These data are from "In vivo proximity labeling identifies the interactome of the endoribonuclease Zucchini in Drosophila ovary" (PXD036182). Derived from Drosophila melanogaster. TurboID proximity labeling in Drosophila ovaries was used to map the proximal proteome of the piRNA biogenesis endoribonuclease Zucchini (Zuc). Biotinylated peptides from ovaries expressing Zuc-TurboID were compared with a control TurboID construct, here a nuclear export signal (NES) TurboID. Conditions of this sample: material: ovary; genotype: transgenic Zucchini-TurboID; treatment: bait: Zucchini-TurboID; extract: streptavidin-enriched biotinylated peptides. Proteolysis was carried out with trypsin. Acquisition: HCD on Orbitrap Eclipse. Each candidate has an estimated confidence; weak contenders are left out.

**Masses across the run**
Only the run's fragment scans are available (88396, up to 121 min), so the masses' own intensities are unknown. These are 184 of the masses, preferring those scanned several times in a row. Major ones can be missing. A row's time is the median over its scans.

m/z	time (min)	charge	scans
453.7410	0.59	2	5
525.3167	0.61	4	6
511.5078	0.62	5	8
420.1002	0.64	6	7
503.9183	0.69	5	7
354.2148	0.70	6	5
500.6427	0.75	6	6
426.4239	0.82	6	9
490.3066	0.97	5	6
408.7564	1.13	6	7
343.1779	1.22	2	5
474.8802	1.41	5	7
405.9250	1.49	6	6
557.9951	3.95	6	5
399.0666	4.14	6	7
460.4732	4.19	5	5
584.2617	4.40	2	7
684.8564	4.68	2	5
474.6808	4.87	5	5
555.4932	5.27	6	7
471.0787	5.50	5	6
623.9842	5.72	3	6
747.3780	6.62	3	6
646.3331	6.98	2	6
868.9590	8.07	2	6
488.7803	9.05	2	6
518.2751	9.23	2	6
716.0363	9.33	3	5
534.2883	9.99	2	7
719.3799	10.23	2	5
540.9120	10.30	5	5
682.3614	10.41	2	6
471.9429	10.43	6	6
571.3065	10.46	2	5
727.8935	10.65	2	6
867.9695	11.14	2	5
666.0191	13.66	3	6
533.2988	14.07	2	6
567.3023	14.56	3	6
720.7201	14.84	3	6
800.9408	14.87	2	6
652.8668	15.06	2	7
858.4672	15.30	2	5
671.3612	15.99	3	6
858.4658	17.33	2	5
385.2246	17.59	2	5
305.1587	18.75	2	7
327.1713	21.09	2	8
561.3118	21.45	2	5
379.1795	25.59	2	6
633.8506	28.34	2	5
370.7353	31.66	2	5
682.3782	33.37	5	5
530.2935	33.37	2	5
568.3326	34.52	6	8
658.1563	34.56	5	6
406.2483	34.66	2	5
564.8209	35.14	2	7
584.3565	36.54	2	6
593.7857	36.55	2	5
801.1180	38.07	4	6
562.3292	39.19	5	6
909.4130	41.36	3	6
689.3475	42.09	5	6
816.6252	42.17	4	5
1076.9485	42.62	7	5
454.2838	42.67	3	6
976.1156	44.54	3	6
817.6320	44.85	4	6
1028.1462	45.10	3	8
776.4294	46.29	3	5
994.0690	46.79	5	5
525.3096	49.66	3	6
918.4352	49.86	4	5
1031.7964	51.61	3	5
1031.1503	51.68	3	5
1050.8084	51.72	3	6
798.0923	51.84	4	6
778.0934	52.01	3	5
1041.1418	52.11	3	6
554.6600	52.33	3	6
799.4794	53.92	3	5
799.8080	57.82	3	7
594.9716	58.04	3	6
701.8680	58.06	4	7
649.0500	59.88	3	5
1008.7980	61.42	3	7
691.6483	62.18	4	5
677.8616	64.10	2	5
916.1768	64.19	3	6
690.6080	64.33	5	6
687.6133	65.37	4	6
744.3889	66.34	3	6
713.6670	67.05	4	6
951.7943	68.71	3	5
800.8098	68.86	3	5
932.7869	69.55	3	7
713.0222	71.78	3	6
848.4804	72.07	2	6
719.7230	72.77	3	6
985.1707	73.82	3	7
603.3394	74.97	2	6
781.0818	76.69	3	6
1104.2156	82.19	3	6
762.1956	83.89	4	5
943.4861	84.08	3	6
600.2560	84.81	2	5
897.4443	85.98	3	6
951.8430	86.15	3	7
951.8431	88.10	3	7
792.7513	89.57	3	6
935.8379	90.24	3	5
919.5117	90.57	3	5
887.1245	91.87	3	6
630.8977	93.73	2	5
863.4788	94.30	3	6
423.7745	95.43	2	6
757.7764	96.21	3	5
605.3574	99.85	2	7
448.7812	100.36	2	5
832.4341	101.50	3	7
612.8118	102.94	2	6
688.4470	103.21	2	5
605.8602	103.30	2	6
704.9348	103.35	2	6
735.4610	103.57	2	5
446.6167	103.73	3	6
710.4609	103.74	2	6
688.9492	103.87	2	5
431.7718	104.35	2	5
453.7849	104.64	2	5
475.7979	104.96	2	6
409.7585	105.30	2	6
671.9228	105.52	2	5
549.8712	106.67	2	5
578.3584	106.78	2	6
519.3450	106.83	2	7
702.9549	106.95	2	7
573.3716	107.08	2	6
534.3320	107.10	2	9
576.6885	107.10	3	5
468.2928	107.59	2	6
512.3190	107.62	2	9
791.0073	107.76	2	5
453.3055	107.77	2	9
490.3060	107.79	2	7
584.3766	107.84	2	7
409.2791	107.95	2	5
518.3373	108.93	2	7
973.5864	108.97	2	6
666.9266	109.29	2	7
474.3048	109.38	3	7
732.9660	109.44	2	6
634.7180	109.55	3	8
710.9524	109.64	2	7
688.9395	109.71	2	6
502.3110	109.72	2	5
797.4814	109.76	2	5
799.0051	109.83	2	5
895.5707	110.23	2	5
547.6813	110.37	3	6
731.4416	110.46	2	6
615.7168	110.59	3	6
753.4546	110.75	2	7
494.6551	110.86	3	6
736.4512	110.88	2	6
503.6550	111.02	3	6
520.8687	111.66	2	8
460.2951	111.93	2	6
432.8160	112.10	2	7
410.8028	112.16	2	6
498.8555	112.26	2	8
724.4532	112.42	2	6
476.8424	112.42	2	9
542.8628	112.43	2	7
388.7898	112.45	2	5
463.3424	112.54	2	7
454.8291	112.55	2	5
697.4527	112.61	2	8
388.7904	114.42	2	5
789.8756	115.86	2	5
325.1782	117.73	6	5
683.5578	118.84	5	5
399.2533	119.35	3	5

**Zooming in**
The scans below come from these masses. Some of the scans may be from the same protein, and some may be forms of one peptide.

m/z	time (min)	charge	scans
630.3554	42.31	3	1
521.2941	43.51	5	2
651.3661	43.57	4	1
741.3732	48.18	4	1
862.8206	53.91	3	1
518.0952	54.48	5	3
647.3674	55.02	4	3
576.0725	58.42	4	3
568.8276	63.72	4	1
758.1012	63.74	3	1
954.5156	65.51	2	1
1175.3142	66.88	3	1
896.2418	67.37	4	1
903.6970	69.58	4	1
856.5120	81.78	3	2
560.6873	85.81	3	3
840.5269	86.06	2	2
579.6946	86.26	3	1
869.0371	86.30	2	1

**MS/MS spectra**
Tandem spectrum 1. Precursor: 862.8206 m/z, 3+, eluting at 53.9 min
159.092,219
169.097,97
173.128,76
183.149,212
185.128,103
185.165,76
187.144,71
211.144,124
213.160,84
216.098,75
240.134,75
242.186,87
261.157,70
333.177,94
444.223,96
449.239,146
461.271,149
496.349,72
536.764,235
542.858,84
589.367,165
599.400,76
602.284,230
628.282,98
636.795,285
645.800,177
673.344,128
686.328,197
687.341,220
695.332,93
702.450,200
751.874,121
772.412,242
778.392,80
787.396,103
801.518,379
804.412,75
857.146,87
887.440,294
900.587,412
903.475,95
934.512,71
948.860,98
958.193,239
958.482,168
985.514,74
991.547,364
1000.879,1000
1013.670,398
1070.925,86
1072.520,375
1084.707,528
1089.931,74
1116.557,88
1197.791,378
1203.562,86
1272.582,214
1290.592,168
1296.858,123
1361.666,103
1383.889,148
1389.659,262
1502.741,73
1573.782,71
Peaks accounted for: 333.177 is y3, 461.271 is y4, 589.367 is y5, 702.450 is y6, 801.518 is y7, 900.587 is y8, 1013.670 is y9, 1084.707 is y10, 542.858 is y10++, 1197.791 is y11, 599.400 is y11++, 1296.858 is y12, 1383.889 is y13, 673.344 is b6, 772.412 is b7, 887.440 is b8, 444.223 is b8++, 958.482 is b9, 1072.520 is b10, 536.764 is b10++, 1203.562 is b11, 602.284 is b11++, 1290.592 is b12, 645.800 is b12++, 1389.659 is b13, 695.332 is b13++, 1502.741 is b14, 751.874 is b14++, 1573.782 is b15, 787.396 is b15++, 169.097 is b2-H2O, 1272.582 is b12-H2O, 636.795 is b12-H2O++, 686.328 is b13-H2O++, 778.392 is b15-H2O++, 1361.666 is a13, 857.146 is precursor-NH3+++, 185.128 is internal LA, 185.165 is internal IV-CO, 213.160 is internal IV, 242.186 is internal LK
Potential peptides:
1) SVRGC(+57.02)IVDANMSVLALVVLKKGEK, very strong
From: Small ribosomal subunit protein eS6 (RpS6, P29327)

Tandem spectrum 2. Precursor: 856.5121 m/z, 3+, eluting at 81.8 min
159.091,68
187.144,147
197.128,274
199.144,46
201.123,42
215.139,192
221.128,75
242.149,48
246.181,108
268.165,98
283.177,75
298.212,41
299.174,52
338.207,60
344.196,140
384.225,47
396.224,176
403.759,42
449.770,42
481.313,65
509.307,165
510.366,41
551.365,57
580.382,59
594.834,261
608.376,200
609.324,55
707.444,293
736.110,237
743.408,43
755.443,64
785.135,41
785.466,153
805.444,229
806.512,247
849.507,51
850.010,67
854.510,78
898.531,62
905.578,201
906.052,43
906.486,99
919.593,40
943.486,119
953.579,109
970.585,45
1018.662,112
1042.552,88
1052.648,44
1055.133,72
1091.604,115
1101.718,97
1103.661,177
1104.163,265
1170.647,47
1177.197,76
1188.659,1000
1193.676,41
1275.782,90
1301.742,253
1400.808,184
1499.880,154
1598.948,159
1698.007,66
Peaks accounted for: 246.181 is y2, 609.324 is y5, 805.444 is y7, 906.486 is y8, 1091.604 is y10, 1188.659 is y11, 594.834 is y11++, 1301.742 is y12, 1400.808 is y13, 1499.880 is y14, 1598.948 is y15, 1698.007 is y16, 849.507 is y16++, 906.052 is y17++, 1055.133 is y20++, 1103.661 is y21++, 736.110 is y21+++, 1177.197 is y22++, 785.135 is y22+++, 215.139 is b2, 1170.647 is y11-H2O, 197.128 is b2-H2O, 344.196 is b3-H2O, 187.144 is a2, 199.144 is internal VV, 242.149 is internal LQ, 268.165 is internal PGL, 283.177 is internal PGK, 298.212 is internal VVV, 384.225 is internal PGKT, 396.224 is internal PGLQ, 509.307 is internal PGLQL, 608.376 is internal PGLQLV, 850.010 is y16++ isotope, 1104.163 is y21++ isotope
Potential peptides:
1) ITFPGLQLVVVVLPGKTPVYAEVK, very strong
From: Protein argonaute-1 (AGO1, Q32KD4)

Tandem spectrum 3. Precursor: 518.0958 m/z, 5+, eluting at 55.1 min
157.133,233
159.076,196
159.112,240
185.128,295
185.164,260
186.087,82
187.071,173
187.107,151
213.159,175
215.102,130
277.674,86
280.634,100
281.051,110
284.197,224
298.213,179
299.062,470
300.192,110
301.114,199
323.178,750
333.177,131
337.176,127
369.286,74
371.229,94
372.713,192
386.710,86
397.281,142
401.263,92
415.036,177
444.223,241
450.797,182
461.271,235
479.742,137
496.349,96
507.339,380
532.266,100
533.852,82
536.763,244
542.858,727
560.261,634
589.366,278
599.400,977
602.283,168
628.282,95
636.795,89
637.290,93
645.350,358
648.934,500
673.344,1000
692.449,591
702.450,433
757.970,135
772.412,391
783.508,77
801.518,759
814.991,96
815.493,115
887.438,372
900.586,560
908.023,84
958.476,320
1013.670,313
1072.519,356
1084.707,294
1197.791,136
The same neutral mass as scan 1, at another charge. Shared peaks include scan 1's y6, y7, y8, y9, y10, y10++, y11 and y11++.
Peaks accounted for: 333.177 is y3, 461.271 is y4, 589.366 is y5, 702.450 is y6, 801.518 is y7, 401.263 is y7++, 900.586 is y8, 450.797 is y8++, 1013.670 is y9, 507.339 is y9++, 1084.707 is y10, 542.858 is y10++, 1197.791 is y11, 599.400 is y11++, 648.934 is y12++, 692.449 is y13++, 757.970 is y14++, 814.991 is y15++, 908.023 is y17++, 187.107 is b2, 560.261 is b5, 280.634 is b5++, 673.344 is b6, 337.176 is b6++, 772.412 is b7, 386.710 is b7++, 887.438 is b8, 444.223 is b8++, 958.476 is b9, 479.742 is b9++, 1072.519 is b10, 536.763 is b10++, 602.283 is b11++, 783.508 is y7-H2O, 533.852 is y10-H2O++, 636.795 is b12-H2O++, 637.290 is b12-NH3++, 159.112 is a2, 532.266 is a5, 645.350 is a6, 157.133 is internal LA-CO, 159.076 is internal DA-CO, 185.128 is internal LA, 185.164 is internal IV-CO, 186.087 is internal AN, 187.071 is internal DA, 213.159 is internal IV, 215.102 is internal VD, 284.197 is internal VLA, 298.213 is internal LAL, 300.192 is internal SVL, 301.114 is internal DAN, 371.229 is internal SVLA, 397.281 is internal VLAL, 815.493 is y15++ isotope
Potential peptides:
1) SVRGC(+57.02)IVDANMSVLALVVLKKGEK, very strong
From: Small ribosomal subunit protein eS6 (RpS6, P29327)

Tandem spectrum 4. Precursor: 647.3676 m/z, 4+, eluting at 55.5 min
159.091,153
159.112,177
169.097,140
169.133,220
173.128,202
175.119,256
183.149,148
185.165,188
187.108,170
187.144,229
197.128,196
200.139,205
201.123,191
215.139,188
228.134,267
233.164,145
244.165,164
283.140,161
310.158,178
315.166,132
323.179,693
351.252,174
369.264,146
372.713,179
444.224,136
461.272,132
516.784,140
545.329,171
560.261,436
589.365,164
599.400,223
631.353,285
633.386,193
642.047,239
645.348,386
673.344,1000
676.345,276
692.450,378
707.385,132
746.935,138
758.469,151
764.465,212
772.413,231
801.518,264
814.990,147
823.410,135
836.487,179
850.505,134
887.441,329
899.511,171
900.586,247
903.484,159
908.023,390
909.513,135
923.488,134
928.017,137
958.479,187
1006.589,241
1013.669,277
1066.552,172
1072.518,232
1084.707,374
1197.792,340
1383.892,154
Same neutral mass as scan 1, in a different charge state, but 2 min later. Shared peaks include that scan's y5, y7, y8, y9, y10, y11, y11++ and y13.
Peaks accounted for: 461.272 is y4, 589.365 is y5, 197.128 is y5+++, 801.518 is y7, 900.586 is y8, 1013.669 is y9, 1084.707 is y10, 1197.792 is y11, 599.400 is y11++, 1383.892 is y13, 692.450 is y13++, 814.990 is y15++, 850.505 is y16++, 908.023 is y17++, 187.108 is b2, 560.261 is b5, 673.344 is b6, 772.413 is b7, 887.441 is b8, 444.224 is b8++, 958.479 is b9, 1072.518 is b10, 315.166 is y3-H2O, 899.511 is y17-NH3++, 169.097 is b2-H2O, 159.112 is a2, 645.348 is a6
Potential peptides:
1) SVRGC(+57.02)IVDANMSVLALVVLKKGEK, very strong
From: Small ribosomal subunit protein eS6 (RpS6, P29327)

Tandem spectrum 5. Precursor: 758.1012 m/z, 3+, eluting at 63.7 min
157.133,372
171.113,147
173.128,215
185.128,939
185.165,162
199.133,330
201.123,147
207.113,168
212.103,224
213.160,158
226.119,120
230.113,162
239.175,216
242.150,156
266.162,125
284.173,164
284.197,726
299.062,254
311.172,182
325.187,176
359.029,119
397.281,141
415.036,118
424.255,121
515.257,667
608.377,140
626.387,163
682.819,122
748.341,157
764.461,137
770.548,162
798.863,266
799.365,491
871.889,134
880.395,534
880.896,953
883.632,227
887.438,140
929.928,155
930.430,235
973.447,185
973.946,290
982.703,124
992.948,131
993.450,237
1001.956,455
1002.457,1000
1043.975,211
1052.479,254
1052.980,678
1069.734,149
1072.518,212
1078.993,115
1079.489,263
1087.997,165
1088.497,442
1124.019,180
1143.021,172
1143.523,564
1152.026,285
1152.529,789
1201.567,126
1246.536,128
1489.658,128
Relative to scan 1, the neutral mass is about 314.16 Da lighter. Recurring here: that scan's b8 and b10. Shifted by that mass: that scan's y10 to 770.548 (y7 here), y11 to 883.632 (y8 here), y12 to 982.703 (y9 here), y13 to 1069.734 (y10 here).
Peaks accounted for: 770.548 is y7, 883.632 is y8, 982.703 is y9, 1069.734 is y10, 887.438 is b8, 1072.518 is b10
Potential peptides:
1) SVRGC(+57.02)IVDANMSVLALVVLKK, strong
From: Small ribosomal subunit protein eS6 (RpS6, P29327)

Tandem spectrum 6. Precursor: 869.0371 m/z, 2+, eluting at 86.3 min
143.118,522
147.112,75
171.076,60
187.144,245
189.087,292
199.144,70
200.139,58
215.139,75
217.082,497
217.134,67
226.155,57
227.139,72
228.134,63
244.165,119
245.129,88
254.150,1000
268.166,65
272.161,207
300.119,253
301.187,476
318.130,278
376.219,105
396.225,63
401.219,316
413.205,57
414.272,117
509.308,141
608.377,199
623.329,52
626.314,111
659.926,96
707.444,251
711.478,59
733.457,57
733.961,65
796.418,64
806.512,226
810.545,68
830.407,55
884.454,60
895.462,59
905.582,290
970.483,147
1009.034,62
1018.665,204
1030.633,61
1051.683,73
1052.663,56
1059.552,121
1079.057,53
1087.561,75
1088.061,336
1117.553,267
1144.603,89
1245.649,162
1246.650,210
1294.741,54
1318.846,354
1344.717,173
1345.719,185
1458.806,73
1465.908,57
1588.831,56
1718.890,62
Peaks accounted for: 147.112 is y1, 301.187 is y3, 414.272 is y4, 711.478 is y7, 810.545 is y8, 1051.683 is y10, 1318.846 is y13, 659.926 is y13++, 1465.908 is y14, 733.457 is y14++, 272.161 is b2, 254.150 is b2-H2O, 401.219 is b3-H2O, 143.118 is a1, 244.165 is a2, 268.166 is internal PGL, 396.225 is internal PGLQ, 509.308 is internal PGLQL, 608.377 is internal PGLQLV, 733.961 is y14++ isotope
Potential peptides:
1) (+57.02)-ITFPGLQLVVVVLPGK, moderate
From: Protein argonaute-1 (AGO1, Q32KD4), if the peptide is right

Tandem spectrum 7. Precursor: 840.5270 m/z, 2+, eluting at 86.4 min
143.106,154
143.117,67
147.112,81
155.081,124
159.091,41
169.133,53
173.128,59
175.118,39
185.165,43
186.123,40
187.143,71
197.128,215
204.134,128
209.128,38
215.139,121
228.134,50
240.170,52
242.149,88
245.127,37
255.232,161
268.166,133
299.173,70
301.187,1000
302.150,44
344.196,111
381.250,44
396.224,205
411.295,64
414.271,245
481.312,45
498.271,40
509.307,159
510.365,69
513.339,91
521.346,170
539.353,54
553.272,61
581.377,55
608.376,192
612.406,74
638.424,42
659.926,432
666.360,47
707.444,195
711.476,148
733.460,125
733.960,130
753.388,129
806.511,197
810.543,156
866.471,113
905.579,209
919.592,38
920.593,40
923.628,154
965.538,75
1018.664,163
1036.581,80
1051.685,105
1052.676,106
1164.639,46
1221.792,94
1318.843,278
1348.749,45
Compared with scan 2, the neutral mass is about 887.48 Da lighter. Shared peaks include that scan's b2. Shifted by that mass: that scan's y10 to 204.134 (y2 here), y11 to 301.187 (y3 here), y12 to 414.271 (y4 here), y13 to 513.339 (y5 here), y14 to 612.406 (y6 here).
Peaks accounted for: 147.112 is y1, 204.134 is y2, 301.187 is y3, 414.271 is y4, 513.339 is y5, 612.406 is y6, 711.476 is y7, 810.543 is y8, 923.628 is y9, 1051.685 is y10, 1221.792 is y12, 1318.843 is y13, 659.926 is y13++, 733.460 is y14++, 215.139 is b2, 186.123 is y2-H2O, 197.128 is b2-H2O, 344.196 is b3-H2O, 498.271 is b5-H2O, 187.143 is a2, 155.081 is internal PG, 242.149 is internal LQ, 245.127 is internal FP, 268.166 is internal PGL, 299.173 is internal GLQ, 302.150 is internal FPG, 396.224 is internal PGLQ, 411.295 is internal LVVV, 509.307 is internal PGLQL, 608.376 is internal PGLQLV, 733.960 is y14++ isotope
Potential peptides:
1) ITFPGLQLVVVVLPGK, very strong
From: Protein argonaute-1 (AGO1, Q32KD4)

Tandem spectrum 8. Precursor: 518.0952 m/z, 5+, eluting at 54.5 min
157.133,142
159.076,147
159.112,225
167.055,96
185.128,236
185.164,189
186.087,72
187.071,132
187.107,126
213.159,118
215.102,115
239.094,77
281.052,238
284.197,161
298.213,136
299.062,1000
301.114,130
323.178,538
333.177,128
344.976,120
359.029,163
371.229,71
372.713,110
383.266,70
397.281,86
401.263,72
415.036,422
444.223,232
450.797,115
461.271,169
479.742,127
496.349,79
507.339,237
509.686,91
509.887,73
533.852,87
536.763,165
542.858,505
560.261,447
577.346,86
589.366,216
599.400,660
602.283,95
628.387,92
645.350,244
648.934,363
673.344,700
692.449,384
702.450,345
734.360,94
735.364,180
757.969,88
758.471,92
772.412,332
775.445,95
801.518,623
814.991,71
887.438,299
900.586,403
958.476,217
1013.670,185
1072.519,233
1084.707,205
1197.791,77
Same neutral mass as scan 1, at another charge. Shared peaks include that scan's y6, y7, y8, y9, y10, y10++, y11 and y11++.
Peaks accounted for: 333.177 is y3, 461.271 is y4, 589.366 is y5, 702.450 is y6, 801.518 is y7, 401.263 is y7++, 900.586 is y8, 450.797 is y8++, 1013.670 is y9, 507.339 is y9++, 1084.707 is y10, 542.858 is y10++, 1197.791 is y11, 599.400 is y11++, 648.934 is y12++, 692.449 is y13++, 757.969 is y14++, 814.991 is y15++, 187.107 is b2, 560.261 is b5, 673.344 is b6, 772.412 is b7, 887.438 is b8, 444.223 is b8++, 958.476 is b9, 479.742 is b9++, 1072.519 is b10, 536.763 is b10++, 602.283 is b11++, 533.852 is y10-H2O++, 159.112 is a2, 645.350 is a6, 157.133 is internal LA-CO, 159.076 is internal DA-CO, 185.128 is internal LA, 185.164 is internal IV-CO, 186.087 is internal AN, 187.071 is internal DA, 213.159 is internal IV, 215.102 is internal VD, 284.197 is internal VLA, 298.213 is internal LAL, 301.114 is internal DAN, 371.229 is internal SVLA, 383.266 is internal ALVV, 397.281 is internal VLAL, 758.471 is y14++ isotope
Potential peptides:
1) SVRGC(+57.02)IVDANMSVLALVVLKKGEK, very strong
From: Small ribosomal subunit protein eS6 (RpS6, P29327)

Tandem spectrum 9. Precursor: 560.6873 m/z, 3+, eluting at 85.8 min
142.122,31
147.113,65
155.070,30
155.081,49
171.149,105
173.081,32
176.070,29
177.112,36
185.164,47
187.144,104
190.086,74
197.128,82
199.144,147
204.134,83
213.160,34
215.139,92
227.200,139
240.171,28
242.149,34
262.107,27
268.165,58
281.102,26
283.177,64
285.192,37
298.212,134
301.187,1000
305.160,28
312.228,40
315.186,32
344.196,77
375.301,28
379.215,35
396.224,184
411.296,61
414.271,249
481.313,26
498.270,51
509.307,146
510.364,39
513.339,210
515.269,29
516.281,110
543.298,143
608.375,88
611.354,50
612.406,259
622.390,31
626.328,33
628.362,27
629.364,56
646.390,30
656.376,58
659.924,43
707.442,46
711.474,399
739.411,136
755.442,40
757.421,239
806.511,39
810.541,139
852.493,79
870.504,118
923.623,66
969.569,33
The same neutral mass as scan 7, in a different charge state. Recurring here: that scan's y3, y4, y5, y6, y7, y8, y9 and y13++.
Peaks accounted for: 147.113 is y1, 204.134 is y2, 301.187 is y3, 414.271 is y4, 513.339 is y5, 612.406 is y6, 711.474 is y7, 810.541 is y8, 923.623 is y9, 659.924 is y13++, 215.139 is b2, 516.281 is b5, 629.364 is b6, 757.421 is b7, 870.504 is b8, 969.569 is b9, 283.177 is y3-H2O, 197.128 is b2-H2O, 344.196 is b3-H2O, 498.270 is b5-H2O, 611.354 is b6-H2O, 739.411 is b7-H2O, 852.493 is b8-H2O, 187.144 is a2, 155.081 is internal PG, 171.149 is internal VV-CO, 185.164 is internal LV-CO, 199.144 is internal VV, 213.160 is internal LV, 242.149 is internal LQ, 268.165 is internal PGL, 298.212 is internal VVV, 312.228 is internal LVV, 396.224 is internal PGLQ, 411.296 is internal LVVV, 509.307 is internal PGLQL, 608.375 is internal PGLQLV
Potential peptides:
1) ITFPGLQLVVVVLPGK, very strong
From: Protein argonaute-1 (AGO1, Q32KD4)

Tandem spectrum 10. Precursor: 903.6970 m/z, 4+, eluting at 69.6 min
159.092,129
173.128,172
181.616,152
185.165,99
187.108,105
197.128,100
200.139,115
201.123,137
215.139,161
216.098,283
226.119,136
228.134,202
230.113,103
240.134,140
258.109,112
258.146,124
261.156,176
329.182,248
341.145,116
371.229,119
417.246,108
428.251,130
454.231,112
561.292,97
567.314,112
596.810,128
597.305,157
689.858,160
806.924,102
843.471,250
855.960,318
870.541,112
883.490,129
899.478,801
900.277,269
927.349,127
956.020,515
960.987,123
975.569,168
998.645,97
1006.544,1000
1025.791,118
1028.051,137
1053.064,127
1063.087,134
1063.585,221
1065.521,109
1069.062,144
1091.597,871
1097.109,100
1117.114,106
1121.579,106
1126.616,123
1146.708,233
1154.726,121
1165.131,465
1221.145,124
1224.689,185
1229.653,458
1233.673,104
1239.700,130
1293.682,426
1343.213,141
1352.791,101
Peaks accounted for: 855.960 is y15++, 899.478 is y16++, 956.020 is y17++, 1006.544 is y18++, 1063.087 is y19++, 1091.597 is y20++, 1165.131 is y21++, 1229.653 is y22++, 1293.682 is y23++, 1343.213 is y24++, 927.349 is b8, 1221.145 is y22-NH3++, 173.128 is internal IS-CO, 197.128 is internal LT-H2O, 200.139 is internal VQ-CO, 201.123 is internal IS, 215.139 is internal LT, 228.134 is internal VQ, 230.113 is internal QE-CO, 258.109 is internal QE, 1063.585 is y19++ isotope
Potential peptides:
1) ADFNNDSYVQEFGLTISNSMMEVRGRVLPPPK, strong
From: Protein argonaute-1 (AGO1, Q32KD4)

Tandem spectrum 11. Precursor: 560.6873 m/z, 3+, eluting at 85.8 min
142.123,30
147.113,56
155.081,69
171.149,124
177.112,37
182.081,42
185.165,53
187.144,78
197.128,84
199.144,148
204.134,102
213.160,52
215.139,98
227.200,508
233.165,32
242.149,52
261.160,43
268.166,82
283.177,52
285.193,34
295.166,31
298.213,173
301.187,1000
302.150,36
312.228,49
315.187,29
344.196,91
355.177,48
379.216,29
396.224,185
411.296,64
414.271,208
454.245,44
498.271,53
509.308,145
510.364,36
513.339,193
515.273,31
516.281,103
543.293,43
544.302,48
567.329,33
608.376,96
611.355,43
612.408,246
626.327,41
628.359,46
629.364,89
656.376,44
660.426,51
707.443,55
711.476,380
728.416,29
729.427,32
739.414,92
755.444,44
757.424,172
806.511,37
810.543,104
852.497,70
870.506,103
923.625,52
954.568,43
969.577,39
The same precursor as scan 9 and at about the same time. Recurring here: that scan's y2, y3, y4, y5, y6, y7, y8 and y9.
Peaks accounted for: 147.113 is y1, 204.134 is y2, 301.187 is y3, 414.271 is y4, 513.339 is y5, 612.408 is y6, 711.476 is y7, 810.543 is y8, 923.625 is y9, 215.139 is b2, 516.281 is b5, 629.364 is b6, 757.424 is b7, 870.506 is b8, 969.577 is b9, 283.177 is y3-H2O, 197.128 is b2-H2O, 344.196 is b3-H2O, 498.271 is b5-H2O, 611.355 is b6-H2O, 739.414 is b7-H2O, 852.497 is b8-H2O, 187.144 is a2, 729.427 is a7, 155.081 is internal PG, 171.149 is internal VV-CO, 185.165 is internal LV-CO, 199.144 is internal VV, 213.160 is internal LV, 242.149 is internal LQ, 268.166 is internal PGL, 298.213 is internal VVV, 302.150 is internal FPG, 312.228 is internal LVV, 396.224 is internal PGLQ, 411.296 is internal LVVV, 509.308 is internal PGLQL, 608.376 is internal PGLQLV
Potential peptides:
1) ITFPGLQLVVVVLPGK, very strong
From: Protein argonaute-1 (AGO1, Q32KD4)

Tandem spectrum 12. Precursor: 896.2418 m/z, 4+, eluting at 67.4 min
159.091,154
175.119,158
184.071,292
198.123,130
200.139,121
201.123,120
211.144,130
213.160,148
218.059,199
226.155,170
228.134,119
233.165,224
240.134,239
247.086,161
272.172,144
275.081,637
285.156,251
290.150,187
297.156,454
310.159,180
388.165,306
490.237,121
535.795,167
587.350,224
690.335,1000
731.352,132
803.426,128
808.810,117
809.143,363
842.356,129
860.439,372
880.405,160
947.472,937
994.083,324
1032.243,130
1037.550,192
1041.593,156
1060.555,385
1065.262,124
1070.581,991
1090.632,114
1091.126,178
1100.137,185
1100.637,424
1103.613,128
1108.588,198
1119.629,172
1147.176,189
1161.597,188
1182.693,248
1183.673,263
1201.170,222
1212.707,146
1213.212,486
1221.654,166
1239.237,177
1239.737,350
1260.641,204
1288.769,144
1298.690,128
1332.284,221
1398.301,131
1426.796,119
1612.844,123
Peaks accounted for: 175.119 is y1, 272.172 is y2, 587.350 is y5, 803.426 is y7, 1070.581 is y10, 535.795 is y10++, 1183.673 is y11, 1298.690 is y12, 1426.796 is y13, 1612.844 is y15, 1090.632 is y20++, 1147.176 is y21++, 1182.693 is y22++, 1239.237 is y23++, 1288.769 is y24++, 1332.284 is y25++, 1091.126 is y20++ isotope, 1239.737 is y23++ isotope
Potential peptides:
1) (+42.01)-GC(+57.02)IVDANM(+15.99)SVLALVVLKKGEKDIPGLTDTTIPR, strong
From: Small ribosomal subunit protein eS6 (RpS6, P29327)

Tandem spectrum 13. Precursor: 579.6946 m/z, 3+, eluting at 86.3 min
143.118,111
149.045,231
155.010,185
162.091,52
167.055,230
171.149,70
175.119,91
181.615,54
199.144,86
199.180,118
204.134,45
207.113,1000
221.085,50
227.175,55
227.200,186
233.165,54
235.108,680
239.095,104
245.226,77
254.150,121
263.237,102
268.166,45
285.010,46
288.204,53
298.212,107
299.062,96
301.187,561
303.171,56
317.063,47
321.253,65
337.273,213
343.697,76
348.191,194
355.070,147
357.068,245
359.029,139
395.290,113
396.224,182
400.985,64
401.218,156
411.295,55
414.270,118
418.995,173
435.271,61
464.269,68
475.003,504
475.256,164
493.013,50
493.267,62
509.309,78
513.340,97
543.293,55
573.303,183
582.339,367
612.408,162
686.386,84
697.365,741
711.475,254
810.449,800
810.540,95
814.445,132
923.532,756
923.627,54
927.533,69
Compared with scan 9, this peptide measures about 57.02 Da heavier. Shared peaks include that scan's y2, y3, y4, y5, y6, y7, y8 and y9. Shifted by that mass: scan 9's b5 to 573.303, b6 to 686.386, b7 to 814.445, b8 to 927.533.
Peaks accounted for: 204.134 is y2, 301.187 is y3, 414.270 is y4, 513.340 is y5, 612.408 is y6, 711.475 is y7, 810.540 is y8, 923.627 is y9, 573.303 is b5, 686.386 is b6, 814.445 is b7, 927.533 is b8, 254.150 is b2-H2O, 401.218 is b3-H2O, 143.118 is a1
Potential peptides:
1) (+57.02)-ITFPGLQLVVVVLPGK, moderate
From: Protein argonaute-1 (AGO1, Q32KD4), if the peptide is right

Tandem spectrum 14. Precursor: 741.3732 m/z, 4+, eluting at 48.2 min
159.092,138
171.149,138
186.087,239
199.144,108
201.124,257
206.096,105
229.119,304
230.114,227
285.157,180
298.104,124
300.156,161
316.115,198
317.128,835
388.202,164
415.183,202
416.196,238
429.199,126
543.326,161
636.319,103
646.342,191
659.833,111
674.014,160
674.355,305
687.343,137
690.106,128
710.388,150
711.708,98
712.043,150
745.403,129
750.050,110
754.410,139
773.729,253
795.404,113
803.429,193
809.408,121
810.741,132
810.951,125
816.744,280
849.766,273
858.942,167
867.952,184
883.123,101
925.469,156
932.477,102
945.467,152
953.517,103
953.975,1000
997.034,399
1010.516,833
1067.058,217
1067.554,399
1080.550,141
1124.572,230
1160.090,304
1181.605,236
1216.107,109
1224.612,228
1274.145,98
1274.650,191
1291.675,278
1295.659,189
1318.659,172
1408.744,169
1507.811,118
Peaks accounted for: 1291.675 is y12, 646.342 is y12++, 710.388 is y13++, 803.429 is y14++, 867.952 is y15++, 925.469 is y16++, 953.975 is y17++, 636.319 is y17+++, 1010.516 is y18++, 674.014 is y18+++, 1067.058 is y19++, 711.708 is y19+++, 1124.572 is y20++, 750.050 is y20+++, 1160.090 is y21++, 773.729 is y21+++, 1224.612 is y22++, 816.744 is y22+++, 1274.145 is y23++, 849.766 is y23+++, 317.128 is b3, 416.196 is b4, 1274.650 is y12-NH3, 858.942 is y15-H2O++, 945.467 is y17-NH3++, 1216.107 is y22-NH3++, 388.202 is a4, 171.149 is internal VV-CO, 186.087 is internal GQ, 199.144 is internal VV, 201.124 is internal VE-CO, 229.119 is internal VE, 285.157 is internal GQV, 298.104 is internal EAD-H2O, 300.156 is internal VEA, 316.115 is internal EAD, 415.183 is internal VEAD, 429.199 is internal EADI, 159.092 is W immonium, 712.043 is y19+++ isotope, 1067.554 is y19++ isotope
Potential peptides:
1) MGQVVEADILGDEWKGYQLRIAGGNDK, very strong
From: Small ribosomal subunit protein eS6 (RpS6, P29327)
Apparently also in the isolation window: GDADFVDAIHTSTFAMGTPIR/3 at m/z 741.36, with 543.326 is y5, 745.403 is y7, 1080.550 is y10, 1181.605 is y11, 1318.659 is y12

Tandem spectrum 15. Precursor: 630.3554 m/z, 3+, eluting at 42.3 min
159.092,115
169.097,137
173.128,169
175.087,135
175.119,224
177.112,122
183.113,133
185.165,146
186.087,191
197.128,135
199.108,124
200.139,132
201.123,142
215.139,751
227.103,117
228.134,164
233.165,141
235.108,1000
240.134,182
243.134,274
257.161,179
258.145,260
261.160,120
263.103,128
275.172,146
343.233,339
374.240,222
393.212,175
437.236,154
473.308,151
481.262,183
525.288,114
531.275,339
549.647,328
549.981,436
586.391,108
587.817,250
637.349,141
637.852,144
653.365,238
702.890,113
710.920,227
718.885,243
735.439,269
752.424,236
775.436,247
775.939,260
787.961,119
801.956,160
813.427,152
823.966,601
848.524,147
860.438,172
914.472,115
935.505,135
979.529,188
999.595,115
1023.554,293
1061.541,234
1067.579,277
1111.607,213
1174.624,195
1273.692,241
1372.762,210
Peaks accounted for: 275.172 is y2, 374.240 is y3, 473.308 is y4, 586.391 is y5, 710.920 is y12++, 775.436 is y13++, 823.966 is y14++, 549.647 is y14+++, 243.134 is b2, 257.161 is y2-H2O, 258.145 is y2-NH3, 215.139 is a2, 549.981 is y14+++ isotope, 775.939 is y13++ isotope
Potential peptides:
1) LEPEYRPGITFIVVQK, strong
From: Protein argonaute-1 (AGO1, Q32KD4)

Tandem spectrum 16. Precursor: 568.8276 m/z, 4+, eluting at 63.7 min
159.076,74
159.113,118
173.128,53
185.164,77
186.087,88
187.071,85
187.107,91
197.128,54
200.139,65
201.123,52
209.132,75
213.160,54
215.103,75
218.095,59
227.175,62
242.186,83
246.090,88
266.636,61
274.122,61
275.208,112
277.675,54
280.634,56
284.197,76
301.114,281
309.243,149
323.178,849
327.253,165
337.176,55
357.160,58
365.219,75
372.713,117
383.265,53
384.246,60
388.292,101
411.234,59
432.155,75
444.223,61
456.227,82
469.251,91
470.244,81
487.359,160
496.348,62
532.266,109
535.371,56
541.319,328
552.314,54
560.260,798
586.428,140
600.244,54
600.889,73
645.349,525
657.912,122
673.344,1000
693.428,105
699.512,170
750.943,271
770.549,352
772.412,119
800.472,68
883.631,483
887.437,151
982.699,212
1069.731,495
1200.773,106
Same neutral mass as scan 5, at another charge and at about the same time. Recurring here: that scan's b8, y7, y8, y9 and y10.
Peaks accounted for: 275.208 is y2, 388.292 is y3, 487.359 is y4, 586.428 is y5, 699.512 is y6, 770.549 is y7, 883.631 is y8, 982.699 is y9, 1069.731 is y10, 535.371 is y10++, 1200.773 is y11, 600.889 is y11++, 657.912 is y12++, 693.428 is y13++, 750.943 is y14++, 800.472 is y15++, 187.107 is b2, 560.260 is b5, 280.634 is b5++, 673.344 is b6, 337.176 is b6++, 772.412 is b7, 887.437 is b8, 444.223 is b8++, 159.113 is a2, 532.266 is a5, 645.349 is a6, 159.076 is internal DA-CO, 185.164 is internal IV-CO, 186.087 is internal AN, 187.071 is internal DA, 213.160 is internal IV, 215.103 is internal VD, 218.095 is internal NM-CO, 242.186 is internal LK, 246.090 is internal NM, 274.122 is internal C(+57.02)I, 284.197 is internal VLA, 301.114 is internal DAN, 383.265 is internal ALVV, 432.155 is internal DANM
Potential peptides:
1) SVRGC(+57.02)IVDANMSVLALVVLKK, very strong
From: Small ribosomal subunit protein eS6 (RpS6, P29327)

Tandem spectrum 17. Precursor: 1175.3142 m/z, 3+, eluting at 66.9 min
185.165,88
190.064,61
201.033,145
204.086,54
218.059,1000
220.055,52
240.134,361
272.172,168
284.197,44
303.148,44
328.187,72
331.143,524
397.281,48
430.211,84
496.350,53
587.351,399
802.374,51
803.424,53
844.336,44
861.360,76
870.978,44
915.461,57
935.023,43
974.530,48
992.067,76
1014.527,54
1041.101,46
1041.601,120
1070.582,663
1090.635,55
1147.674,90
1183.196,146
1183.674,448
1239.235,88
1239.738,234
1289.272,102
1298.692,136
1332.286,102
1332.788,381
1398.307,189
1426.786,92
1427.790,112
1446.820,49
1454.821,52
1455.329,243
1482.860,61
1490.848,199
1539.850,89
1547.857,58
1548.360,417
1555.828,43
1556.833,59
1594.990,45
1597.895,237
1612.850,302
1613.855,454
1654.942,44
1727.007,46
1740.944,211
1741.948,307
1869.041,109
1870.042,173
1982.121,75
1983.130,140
Against scan 12, the neutral mass is about 58.02 Da lighter. The peaks in common include that scan's y10, y11, y12, y13, y15, y20++, y23++ and y25++.
Peaks accounted for: 272.172 is y2, 587.351 is y5, 803.424 is y7, 1070.582 is y10, 1183.674 is y11, 1298.692 is y12, 1426.786 is y13, 1555.828 is y14, 1612.850 is y15, 1740.944 is y16, 870.978 is y16++, 1869.041 is y17, 935.023 is y17++, 1982.121 is y18, 1041.101 is y19++, 1090.635 is y20++, 1239.235 is y23++, 1332.286 is y25++, 1454.821 is y27++, 1547.857 is y29++, 218.059 is b2, 331.143 is b3, 430.211 is b4, 861.360 is b8, 844.336 is b8-NH3, 190.064 is a2, 303.148 is a3, 284.197 is internal VLA, 328.187 is internal IVD, 397.281 is internal VLAL, 1239.738 is y23++ isotope, 1427.790 is y13 isotope, 1556.833 is y14 isotope, 1613.855 is y15 isotope, 1741.948 is y16 isotope, 1870.042 is y17 isotope, 1983.130 is y18 isotope
Potential peptides:
1) GC(+57.02)IVDANMSVLALVVLKKGEKDIPGLTDTTIPR, very strong
From: Small ribosomal subunit protein eS6 (RpS6, P29327)

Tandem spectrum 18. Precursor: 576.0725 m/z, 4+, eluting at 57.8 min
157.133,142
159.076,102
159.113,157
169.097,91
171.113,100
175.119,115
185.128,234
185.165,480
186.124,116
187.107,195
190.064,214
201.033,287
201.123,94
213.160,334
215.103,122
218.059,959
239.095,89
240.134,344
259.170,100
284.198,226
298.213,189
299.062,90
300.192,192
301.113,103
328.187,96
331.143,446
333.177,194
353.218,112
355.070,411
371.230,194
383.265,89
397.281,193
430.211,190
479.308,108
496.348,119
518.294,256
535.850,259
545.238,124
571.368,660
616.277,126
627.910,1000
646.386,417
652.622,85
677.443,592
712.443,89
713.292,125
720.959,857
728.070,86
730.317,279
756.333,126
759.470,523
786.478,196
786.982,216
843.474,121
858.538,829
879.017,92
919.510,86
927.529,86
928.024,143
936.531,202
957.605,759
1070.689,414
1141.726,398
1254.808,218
Compared with scan 17, this peptide measures about 1222.66 Da lighter. Recurring here: that scan's b2, b3 and b4. Moved by the same mass, divided by the ion's charge: that scan's y14 to 333.177 (y3 here), y16 to 518.294 (y4 here), y17 to 646.386 (y5 here), y18 to 759.470 (y6 here), y20++ to 479.308 (y8++ here).
Peaks accounted for: 333.177 is y3, 518.294 is y4, 646.386 is y5, 759.470 is y6, 858.538 is y7, 957.605 is y8, 479.308 is y8++, 1070.689 is y9, 535.850 is y9++, 1141.726 is y10, 571.368 is y10++, 1254.808 is y11, 627.910 is y11++, 677.443 is y12++, 720.959 is y13++, 786.478 is y14++, 879.017 is y16++, 936.531 is y17++, 218.059 is b2, 331.143 is b3, 430.211 is b4, 545.238 is b5, 616.277 is b6, 730.317 is b7, 371.230 is y6-H2O++, 712.443 is y13-NH3++, 927.529 is y17-H2O++, 928.024 is y17-NH3++, 713.292 is b7-NH3, 190.064 is a2, 157.133 is internal LA-CO, 159.113 is internal SV-CO, 169.097 is internal SV-H2O, 185.128 is internal LA, 185.165 is internal IV-CO, 187.107 is internal SV, 213.160 is internal IV, 215.103 is internal VD, 284.198 is internal VLA, 298.213 is internal LAL, 300.192 is internal SVL, 301.113 is internal DAN, 328.187 is internal IVD, 383.265 is internal ALVV, 397.281 is internal VLAL, 786.982 is y14++ isotope
Potential peptides:
1) GC(+57.02)IVDANMSVLALVVLKK(+57.02)GEK, weak
2) GC(+57.02)IVDANMSVLALVVLKKGEK(+57.02), very weak
These differ only in where the modification sits.
From: Small ribosomal subunit protein eS6 (RpS6, P29327), if the peptide is right

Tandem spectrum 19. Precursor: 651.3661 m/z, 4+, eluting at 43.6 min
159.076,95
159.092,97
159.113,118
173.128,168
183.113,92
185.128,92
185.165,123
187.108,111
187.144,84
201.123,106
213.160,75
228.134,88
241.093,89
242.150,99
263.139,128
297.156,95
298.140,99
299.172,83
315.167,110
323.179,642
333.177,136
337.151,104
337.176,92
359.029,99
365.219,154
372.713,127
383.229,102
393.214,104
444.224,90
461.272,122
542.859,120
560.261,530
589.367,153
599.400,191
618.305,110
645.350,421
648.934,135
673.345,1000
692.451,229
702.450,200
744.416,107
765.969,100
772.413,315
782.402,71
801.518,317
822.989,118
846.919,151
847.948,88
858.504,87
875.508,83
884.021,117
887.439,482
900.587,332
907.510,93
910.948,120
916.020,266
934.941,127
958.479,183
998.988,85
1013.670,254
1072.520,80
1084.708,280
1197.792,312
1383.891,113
Relative to scan 3, this peptide measures about 15.99 Da heavier. Recurring here: scan 3's y8, y9, y10, y10++, y11, y11++, y12++ and y13++. Moved by the same mass, divided by the ion's charge: that scan's y14++ to 765.969, y15++ to 822.989, y17++ to 916.020.
Peaks accounted for: 333.177 is y3, 461.272 is y4, 589.367 is y5, 702.450 is y6, 801.518 is y7, 900.587 is y8, 1013.670 is y9, 1084.708 is y10, 542.859 is y10++, 1197.792 is y11, 599.400 is y11++, 648.934 is y12++, 1383.891 is y13, 692.451 is y13++, 765.969 is y14++, 822.989 is y15++, 858.504 is y16++, 916.020 is y17++, 187.108 is b2, 560.261 is b5, 673.345 is b6, 337.176 is b6++, 772.413 is b7, 887.439 is b8, 444.224 is b8++, 958.479 is b9, 1072.520 is b10, 315.167 is y3-H2O, 884.021 is y17-CH4SO++, 907.510 is y17-NH3++, 159.113 is a2, 645.350 is a6, 744.416 is a7, 185.128 is internal LA, 185.165 is internal IV-CO, 213.160 is internal IV
Potential peptides:
1) SVRGC(+57.02)IVDANM(+15.99)SVLALVVLKKGEK, very strong
From: Small ribosomal subunit protein eS6 (RpS6, P29327)

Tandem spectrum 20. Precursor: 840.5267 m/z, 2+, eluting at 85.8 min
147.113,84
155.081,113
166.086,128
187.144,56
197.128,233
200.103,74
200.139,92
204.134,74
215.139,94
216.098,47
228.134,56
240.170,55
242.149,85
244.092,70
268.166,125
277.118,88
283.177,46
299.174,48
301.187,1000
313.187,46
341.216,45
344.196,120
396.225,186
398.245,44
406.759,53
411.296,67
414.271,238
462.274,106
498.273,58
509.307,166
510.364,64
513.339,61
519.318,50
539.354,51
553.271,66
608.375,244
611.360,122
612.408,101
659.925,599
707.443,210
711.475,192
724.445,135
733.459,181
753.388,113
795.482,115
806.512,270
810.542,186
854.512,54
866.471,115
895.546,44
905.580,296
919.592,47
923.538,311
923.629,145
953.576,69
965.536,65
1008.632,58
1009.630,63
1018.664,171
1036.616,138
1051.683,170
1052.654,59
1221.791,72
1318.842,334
Same precursor as scan 7. Recurring here: scan 7's y7, y8, y9, y10, y12, y13, y13++ and y14++.
Peaks accounted for: 147.113 is y1, 204.134 is y2, 301.187 is y3, 414.271 is y4, 513.339 is y5, 612.408 is y6, 711.475 is y7, 810.542 is y8, 923.629 is y9, 1051.683 is y10, 1221.791 is y12, 1318.842 is y13, 659.925 is y13++, 733.459 is y14++, 215.139 is b2, 283.177 is y3-H2O, 197.128 is b2-H2O, 344.196 is b3-H2O, 498.273 is b5-H2O, 611.360 is b6-H2O, 187.144 is a2, 155.081 is internal PG, 242.149 is internal LQ, 268.166 is internal PGL, 299.174 is internal GLQ, 341.216 is internal QLV, 396.225 is internal PGLQ, 411.296 is internal LVVV, 509.307 is internal PGLQL, 608.375 is internal PGLQLV
Potential peptides:
1) ITFPGLQLVVVVLPGK, very strong
From: Protein argonaute-1 (AGO1, Q32KD4)

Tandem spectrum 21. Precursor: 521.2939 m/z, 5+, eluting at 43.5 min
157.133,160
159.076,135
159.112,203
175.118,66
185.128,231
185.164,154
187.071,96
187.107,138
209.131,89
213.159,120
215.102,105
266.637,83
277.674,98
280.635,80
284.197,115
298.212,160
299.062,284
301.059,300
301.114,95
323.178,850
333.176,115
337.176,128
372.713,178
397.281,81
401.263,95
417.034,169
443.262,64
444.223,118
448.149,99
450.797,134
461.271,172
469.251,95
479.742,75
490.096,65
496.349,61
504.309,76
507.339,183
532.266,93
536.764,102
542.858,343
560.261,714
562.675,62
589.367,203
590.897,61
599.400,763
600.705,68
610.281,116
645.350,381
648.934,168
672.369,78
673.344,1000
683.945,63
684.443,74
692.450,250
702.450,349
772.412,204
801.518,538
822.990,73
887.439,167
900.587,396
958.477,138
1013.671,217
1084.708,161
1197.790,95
Same neutral mass as scan 19, at another charge and at about the same time. Shared peaks include scan 19's y9, y10, y10++, y11, y11++, y12++, y13++ and y15++.
Peaks accounted for: 333.176 is y3, 461.271 is y4, 589.367 is y5, 702.450 is y6, 801.518 is y7, 401.263 is y7++, 900.587 is y8, 450.797 is y8++, 1013.671 is y9, 507.339 is y9++, 1084.708 is y10, 542.858 is y10++, 1197.790 is y11, 599.400 is y11++, 648.934 is y12++, 692.450 is y13++, 822.990 is y15++, 187.107 is b2, 560.261 is b5, 280.635 is b5++, 673.344 is b6, 337.176 is b6++, 772.412 is b7, 887.439 is b8, 444.223 is b8++, 958.477 is b9, 479.742 is b9++, 536.764 is b10++, 610.281 is b11++, 443.262 is y4-H2O, 684.443 is y6-H2O, 159.112 is a2, 532.266 is a5, 645.350 is a6, 157.133 is internal LA-CO, 159.076 is internal DA-CO, 185.128 is internal LA, 185.164 is internal IV-CO, 187.071 is internal DA, 213.159 is internal IV, 215.102 is internal VD, 284.197 is internal VLA, 298.212 is internal LAL, 301.114 is internal DAN, 397.281 is internal VLAL, 448.149 is internal DANM(+15.99)
Potential peptides:
1) SVRGC(+57.02)IVDANM(+15.99)SVLALVVLKKGEK, very strong
From: Small ribosomal subunit protein eS6 (RpS6, P29327)

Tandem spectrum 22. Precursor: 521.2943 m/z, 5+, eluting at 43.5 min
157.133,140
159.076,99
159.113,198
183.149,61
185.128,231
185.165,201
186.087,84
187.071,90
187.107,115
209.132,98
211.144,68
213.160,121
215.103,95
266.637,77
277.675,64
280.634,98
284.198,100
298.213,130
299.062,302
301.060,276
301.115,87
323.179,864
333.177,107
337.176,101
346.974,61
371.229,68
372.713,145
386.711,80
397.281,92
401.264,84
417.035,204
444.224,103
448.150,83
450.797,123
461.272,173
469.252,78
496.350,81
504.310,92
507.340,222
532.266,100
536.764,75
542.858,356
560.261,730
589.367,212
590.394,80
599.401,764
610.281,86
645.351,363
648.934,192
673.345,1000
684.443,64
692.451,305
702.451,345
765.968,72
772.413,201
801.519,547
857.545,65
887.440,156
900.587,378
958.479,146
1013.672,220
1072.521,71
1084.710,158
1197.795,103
Same neutral mass as scan 19, at another charge and at about the same time. Shared peaks include that scan's y9, y10, y10++, y11, y11++, y12++, y13++ and y14++.
Peaks accounted for: 333.177 is y3, 461.272 is y4, 589.367 is y5, 702.451 is y6, 801.519 is y7, 401.264 is y7++, 900.587 is y8, 450.797 is y8++, 1013.672 is y9, 507.340 is y9++, 1084.710 is y10, 542.858 is y10++, 1197.795 is y11, 599.401 is y11++, 648.934 is y12++, 692.451 is y13++, 765.968 is y14++, 187.107 is b2, 560.261 is b5, 280.634 is b5++, 673.345 is b6, 337.176 is b6++, 772.413 is b7, 386.711 is b7++, 887.440 is b8, 444.224 is b8++, 958.479 is b9, 1072.521 is b10, 536.764 is b10++, 610.281 is b11++, 684.443 is y6-H2O, 590.394 is y11-H2O++, 159.113 is a2, 532.266 is a5, 645.351 is a6, 157.133 is internal LA-CO, 159.076 is internal DA-CO, 185.128 is internal LA, 185.165 is internal IV-CO, 186.087 is internal AN, 187.071 is internal DA, 213.160 is internal IV, 215.103 is internal VD, 284.198 is internal VLA, 298.213 is internal LAL, 301.115 is internal DAN, 371.229 is internal SVLA, 397.281 is internal VLAL, 448.150 is internal DANM(+15.99)
Potential peptides:
1) SVRGC(+57.02)IVDANM(+15.99)SVLALVVLKKGEK, very strong
From: Small ribosomal subunit protein eS6 (RpS6, P29327)

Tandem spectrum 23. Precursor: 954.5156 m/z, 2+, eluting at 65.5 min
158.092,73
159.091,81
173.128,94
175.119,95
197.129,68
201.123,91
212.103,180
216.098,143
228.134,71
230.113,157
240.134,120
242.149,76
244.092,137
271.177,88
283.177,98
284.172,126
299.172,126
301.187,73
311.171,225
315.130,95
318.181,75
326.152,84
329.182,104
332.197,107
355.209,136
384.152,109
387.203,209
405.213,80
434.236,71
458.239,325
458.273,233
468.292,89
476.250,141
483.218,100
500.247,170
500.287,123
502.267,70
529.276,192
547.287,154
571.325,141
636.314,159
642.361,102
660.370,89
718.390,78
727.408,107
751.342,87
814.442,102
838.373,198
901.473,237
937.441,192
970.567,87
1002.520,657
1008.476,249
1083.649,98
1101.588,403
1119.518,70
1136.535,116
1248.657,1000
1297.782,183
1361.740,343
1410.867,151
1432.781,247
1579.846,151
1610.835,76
Peaks accounted for: 284.172 is y2, 355.209 is y3, 468.292 is y4, 727.408 is y7, 814.442 is y8, 901.473 is y9, 1002.520 is y10, 1101.588 is y11, 1248.657 is y12, 1361.740 is y13, 1432.781 is y14, 1579.846 is y15, 230.113 is b3, 329.182 is b4, 476.250 is b5, 547.287 is b6, 660.370 is b7, 212.103 is b3-H2O, 311.171 is b4-H2O, 458.239 is b5-H2O, 529.276 is b6-H2O, 642.361 is b7-H2O, 301.187 is a4, 173.128 is internal VT-CO, 201.123 is internal VT, 318.181 is internal VFA, 332.197 is internal FAI, 405.213 is internal ASVF
Potential peptides:
1) AASVFAIFVTSSSTALAHK, very strong
From: DNA polymerase epsilon subunit 3 (Chrac-14, Q9V444)

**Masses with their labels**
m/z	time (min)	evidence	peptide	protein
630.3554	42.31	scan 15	LEPEYRPGITFIVVQK	AGO1
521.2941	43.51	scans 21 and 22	SVRGC(+57.02)IVDANM(+15.99)SVLALVVLKKGEK	RpS6
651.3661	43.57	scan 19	SVRGC(+57.02)IVDANM(+15.99)SVLALVVLKKGEK	RpS6
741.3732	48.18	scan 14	MGQVVEADILGDEWKGYQLRIAGGNDK	RpS6
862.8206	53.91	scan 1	SVRGC(+57.02)IVDANMSVLALVVLKKGEK	RpS6
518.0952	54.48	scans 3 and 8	SVRGC(+57.02)IVDANMSVLALVVLKKGEK	RpS6
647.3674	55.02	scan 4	SVRGC(+57.02)IVDANMSVLALVVLKKGEK	RpS6
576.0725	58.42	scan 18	GC(+57.02)IVDANMSVLALVVLKK(+57.02)GEK (uncertain)	RpS6, if the peptide is right
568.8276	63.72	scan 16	SVRGC(+57.02)IVDANMSVLALVVLKK	RpS6
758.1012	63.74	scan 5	SVRGC(+57.02)IVDANMSVLALVVLKK	RpS6
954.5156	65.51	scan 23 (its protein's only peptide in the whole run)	AASVFAIFVTSSSTALAHK	Chrac-14 (rests on one peptide)
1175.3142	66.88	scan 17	GC(+57.02)IVDANMSVLALVVLKKGEKDIPGLTDTTIPR	RpS6
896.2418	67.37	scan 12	(+42.01)-GC(+57.02)IVDANM(+15.99)SVLALVVLKKGEKDIPGLTDTTIPR	RpS6
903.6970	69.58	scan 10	ADFNNDSYVQEFGLTISNSMMEVRGRVLPPPK	AGO1
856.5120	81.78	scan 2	ITFPGLQLVVVVLPGKTPVYAEVK	AGO1
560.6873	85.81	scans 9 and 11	ITFPGLQLVVVVLPGK	AGO1
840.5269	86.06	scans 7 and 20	ITFPGLQLVVVVLPGK	AGO1
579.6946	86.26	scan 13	(+57.02)-ITFPGLQLVVVVLPGK (uncertain)	AGO1, if the peptide is right
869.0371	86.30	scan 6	(+57.02)-ITFPGLQLVVVVLPGK (uncertain)	AGO1, if the peptide is right

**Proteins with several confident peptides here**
- Scans 1, 3, 4, 5, 8, 12, 14, 16, 17, 19, 21 and 22: 4 peptides of Small ribosomal subunit protein eS6 (RpS6, P29327). These scans cover residues 32-58 and 96-131 of its 248 residues. Scan 18 may belong here too.
- Scans 2, 7, 9, 10, 11, 15 and 20: 4 peptides of Protein argonaute-1 (AGO1, Q32KD4). These scans cover residues 495-526, 634-657 and 819-834 of its 984 residues. Scans 6 and 13 may belong here too.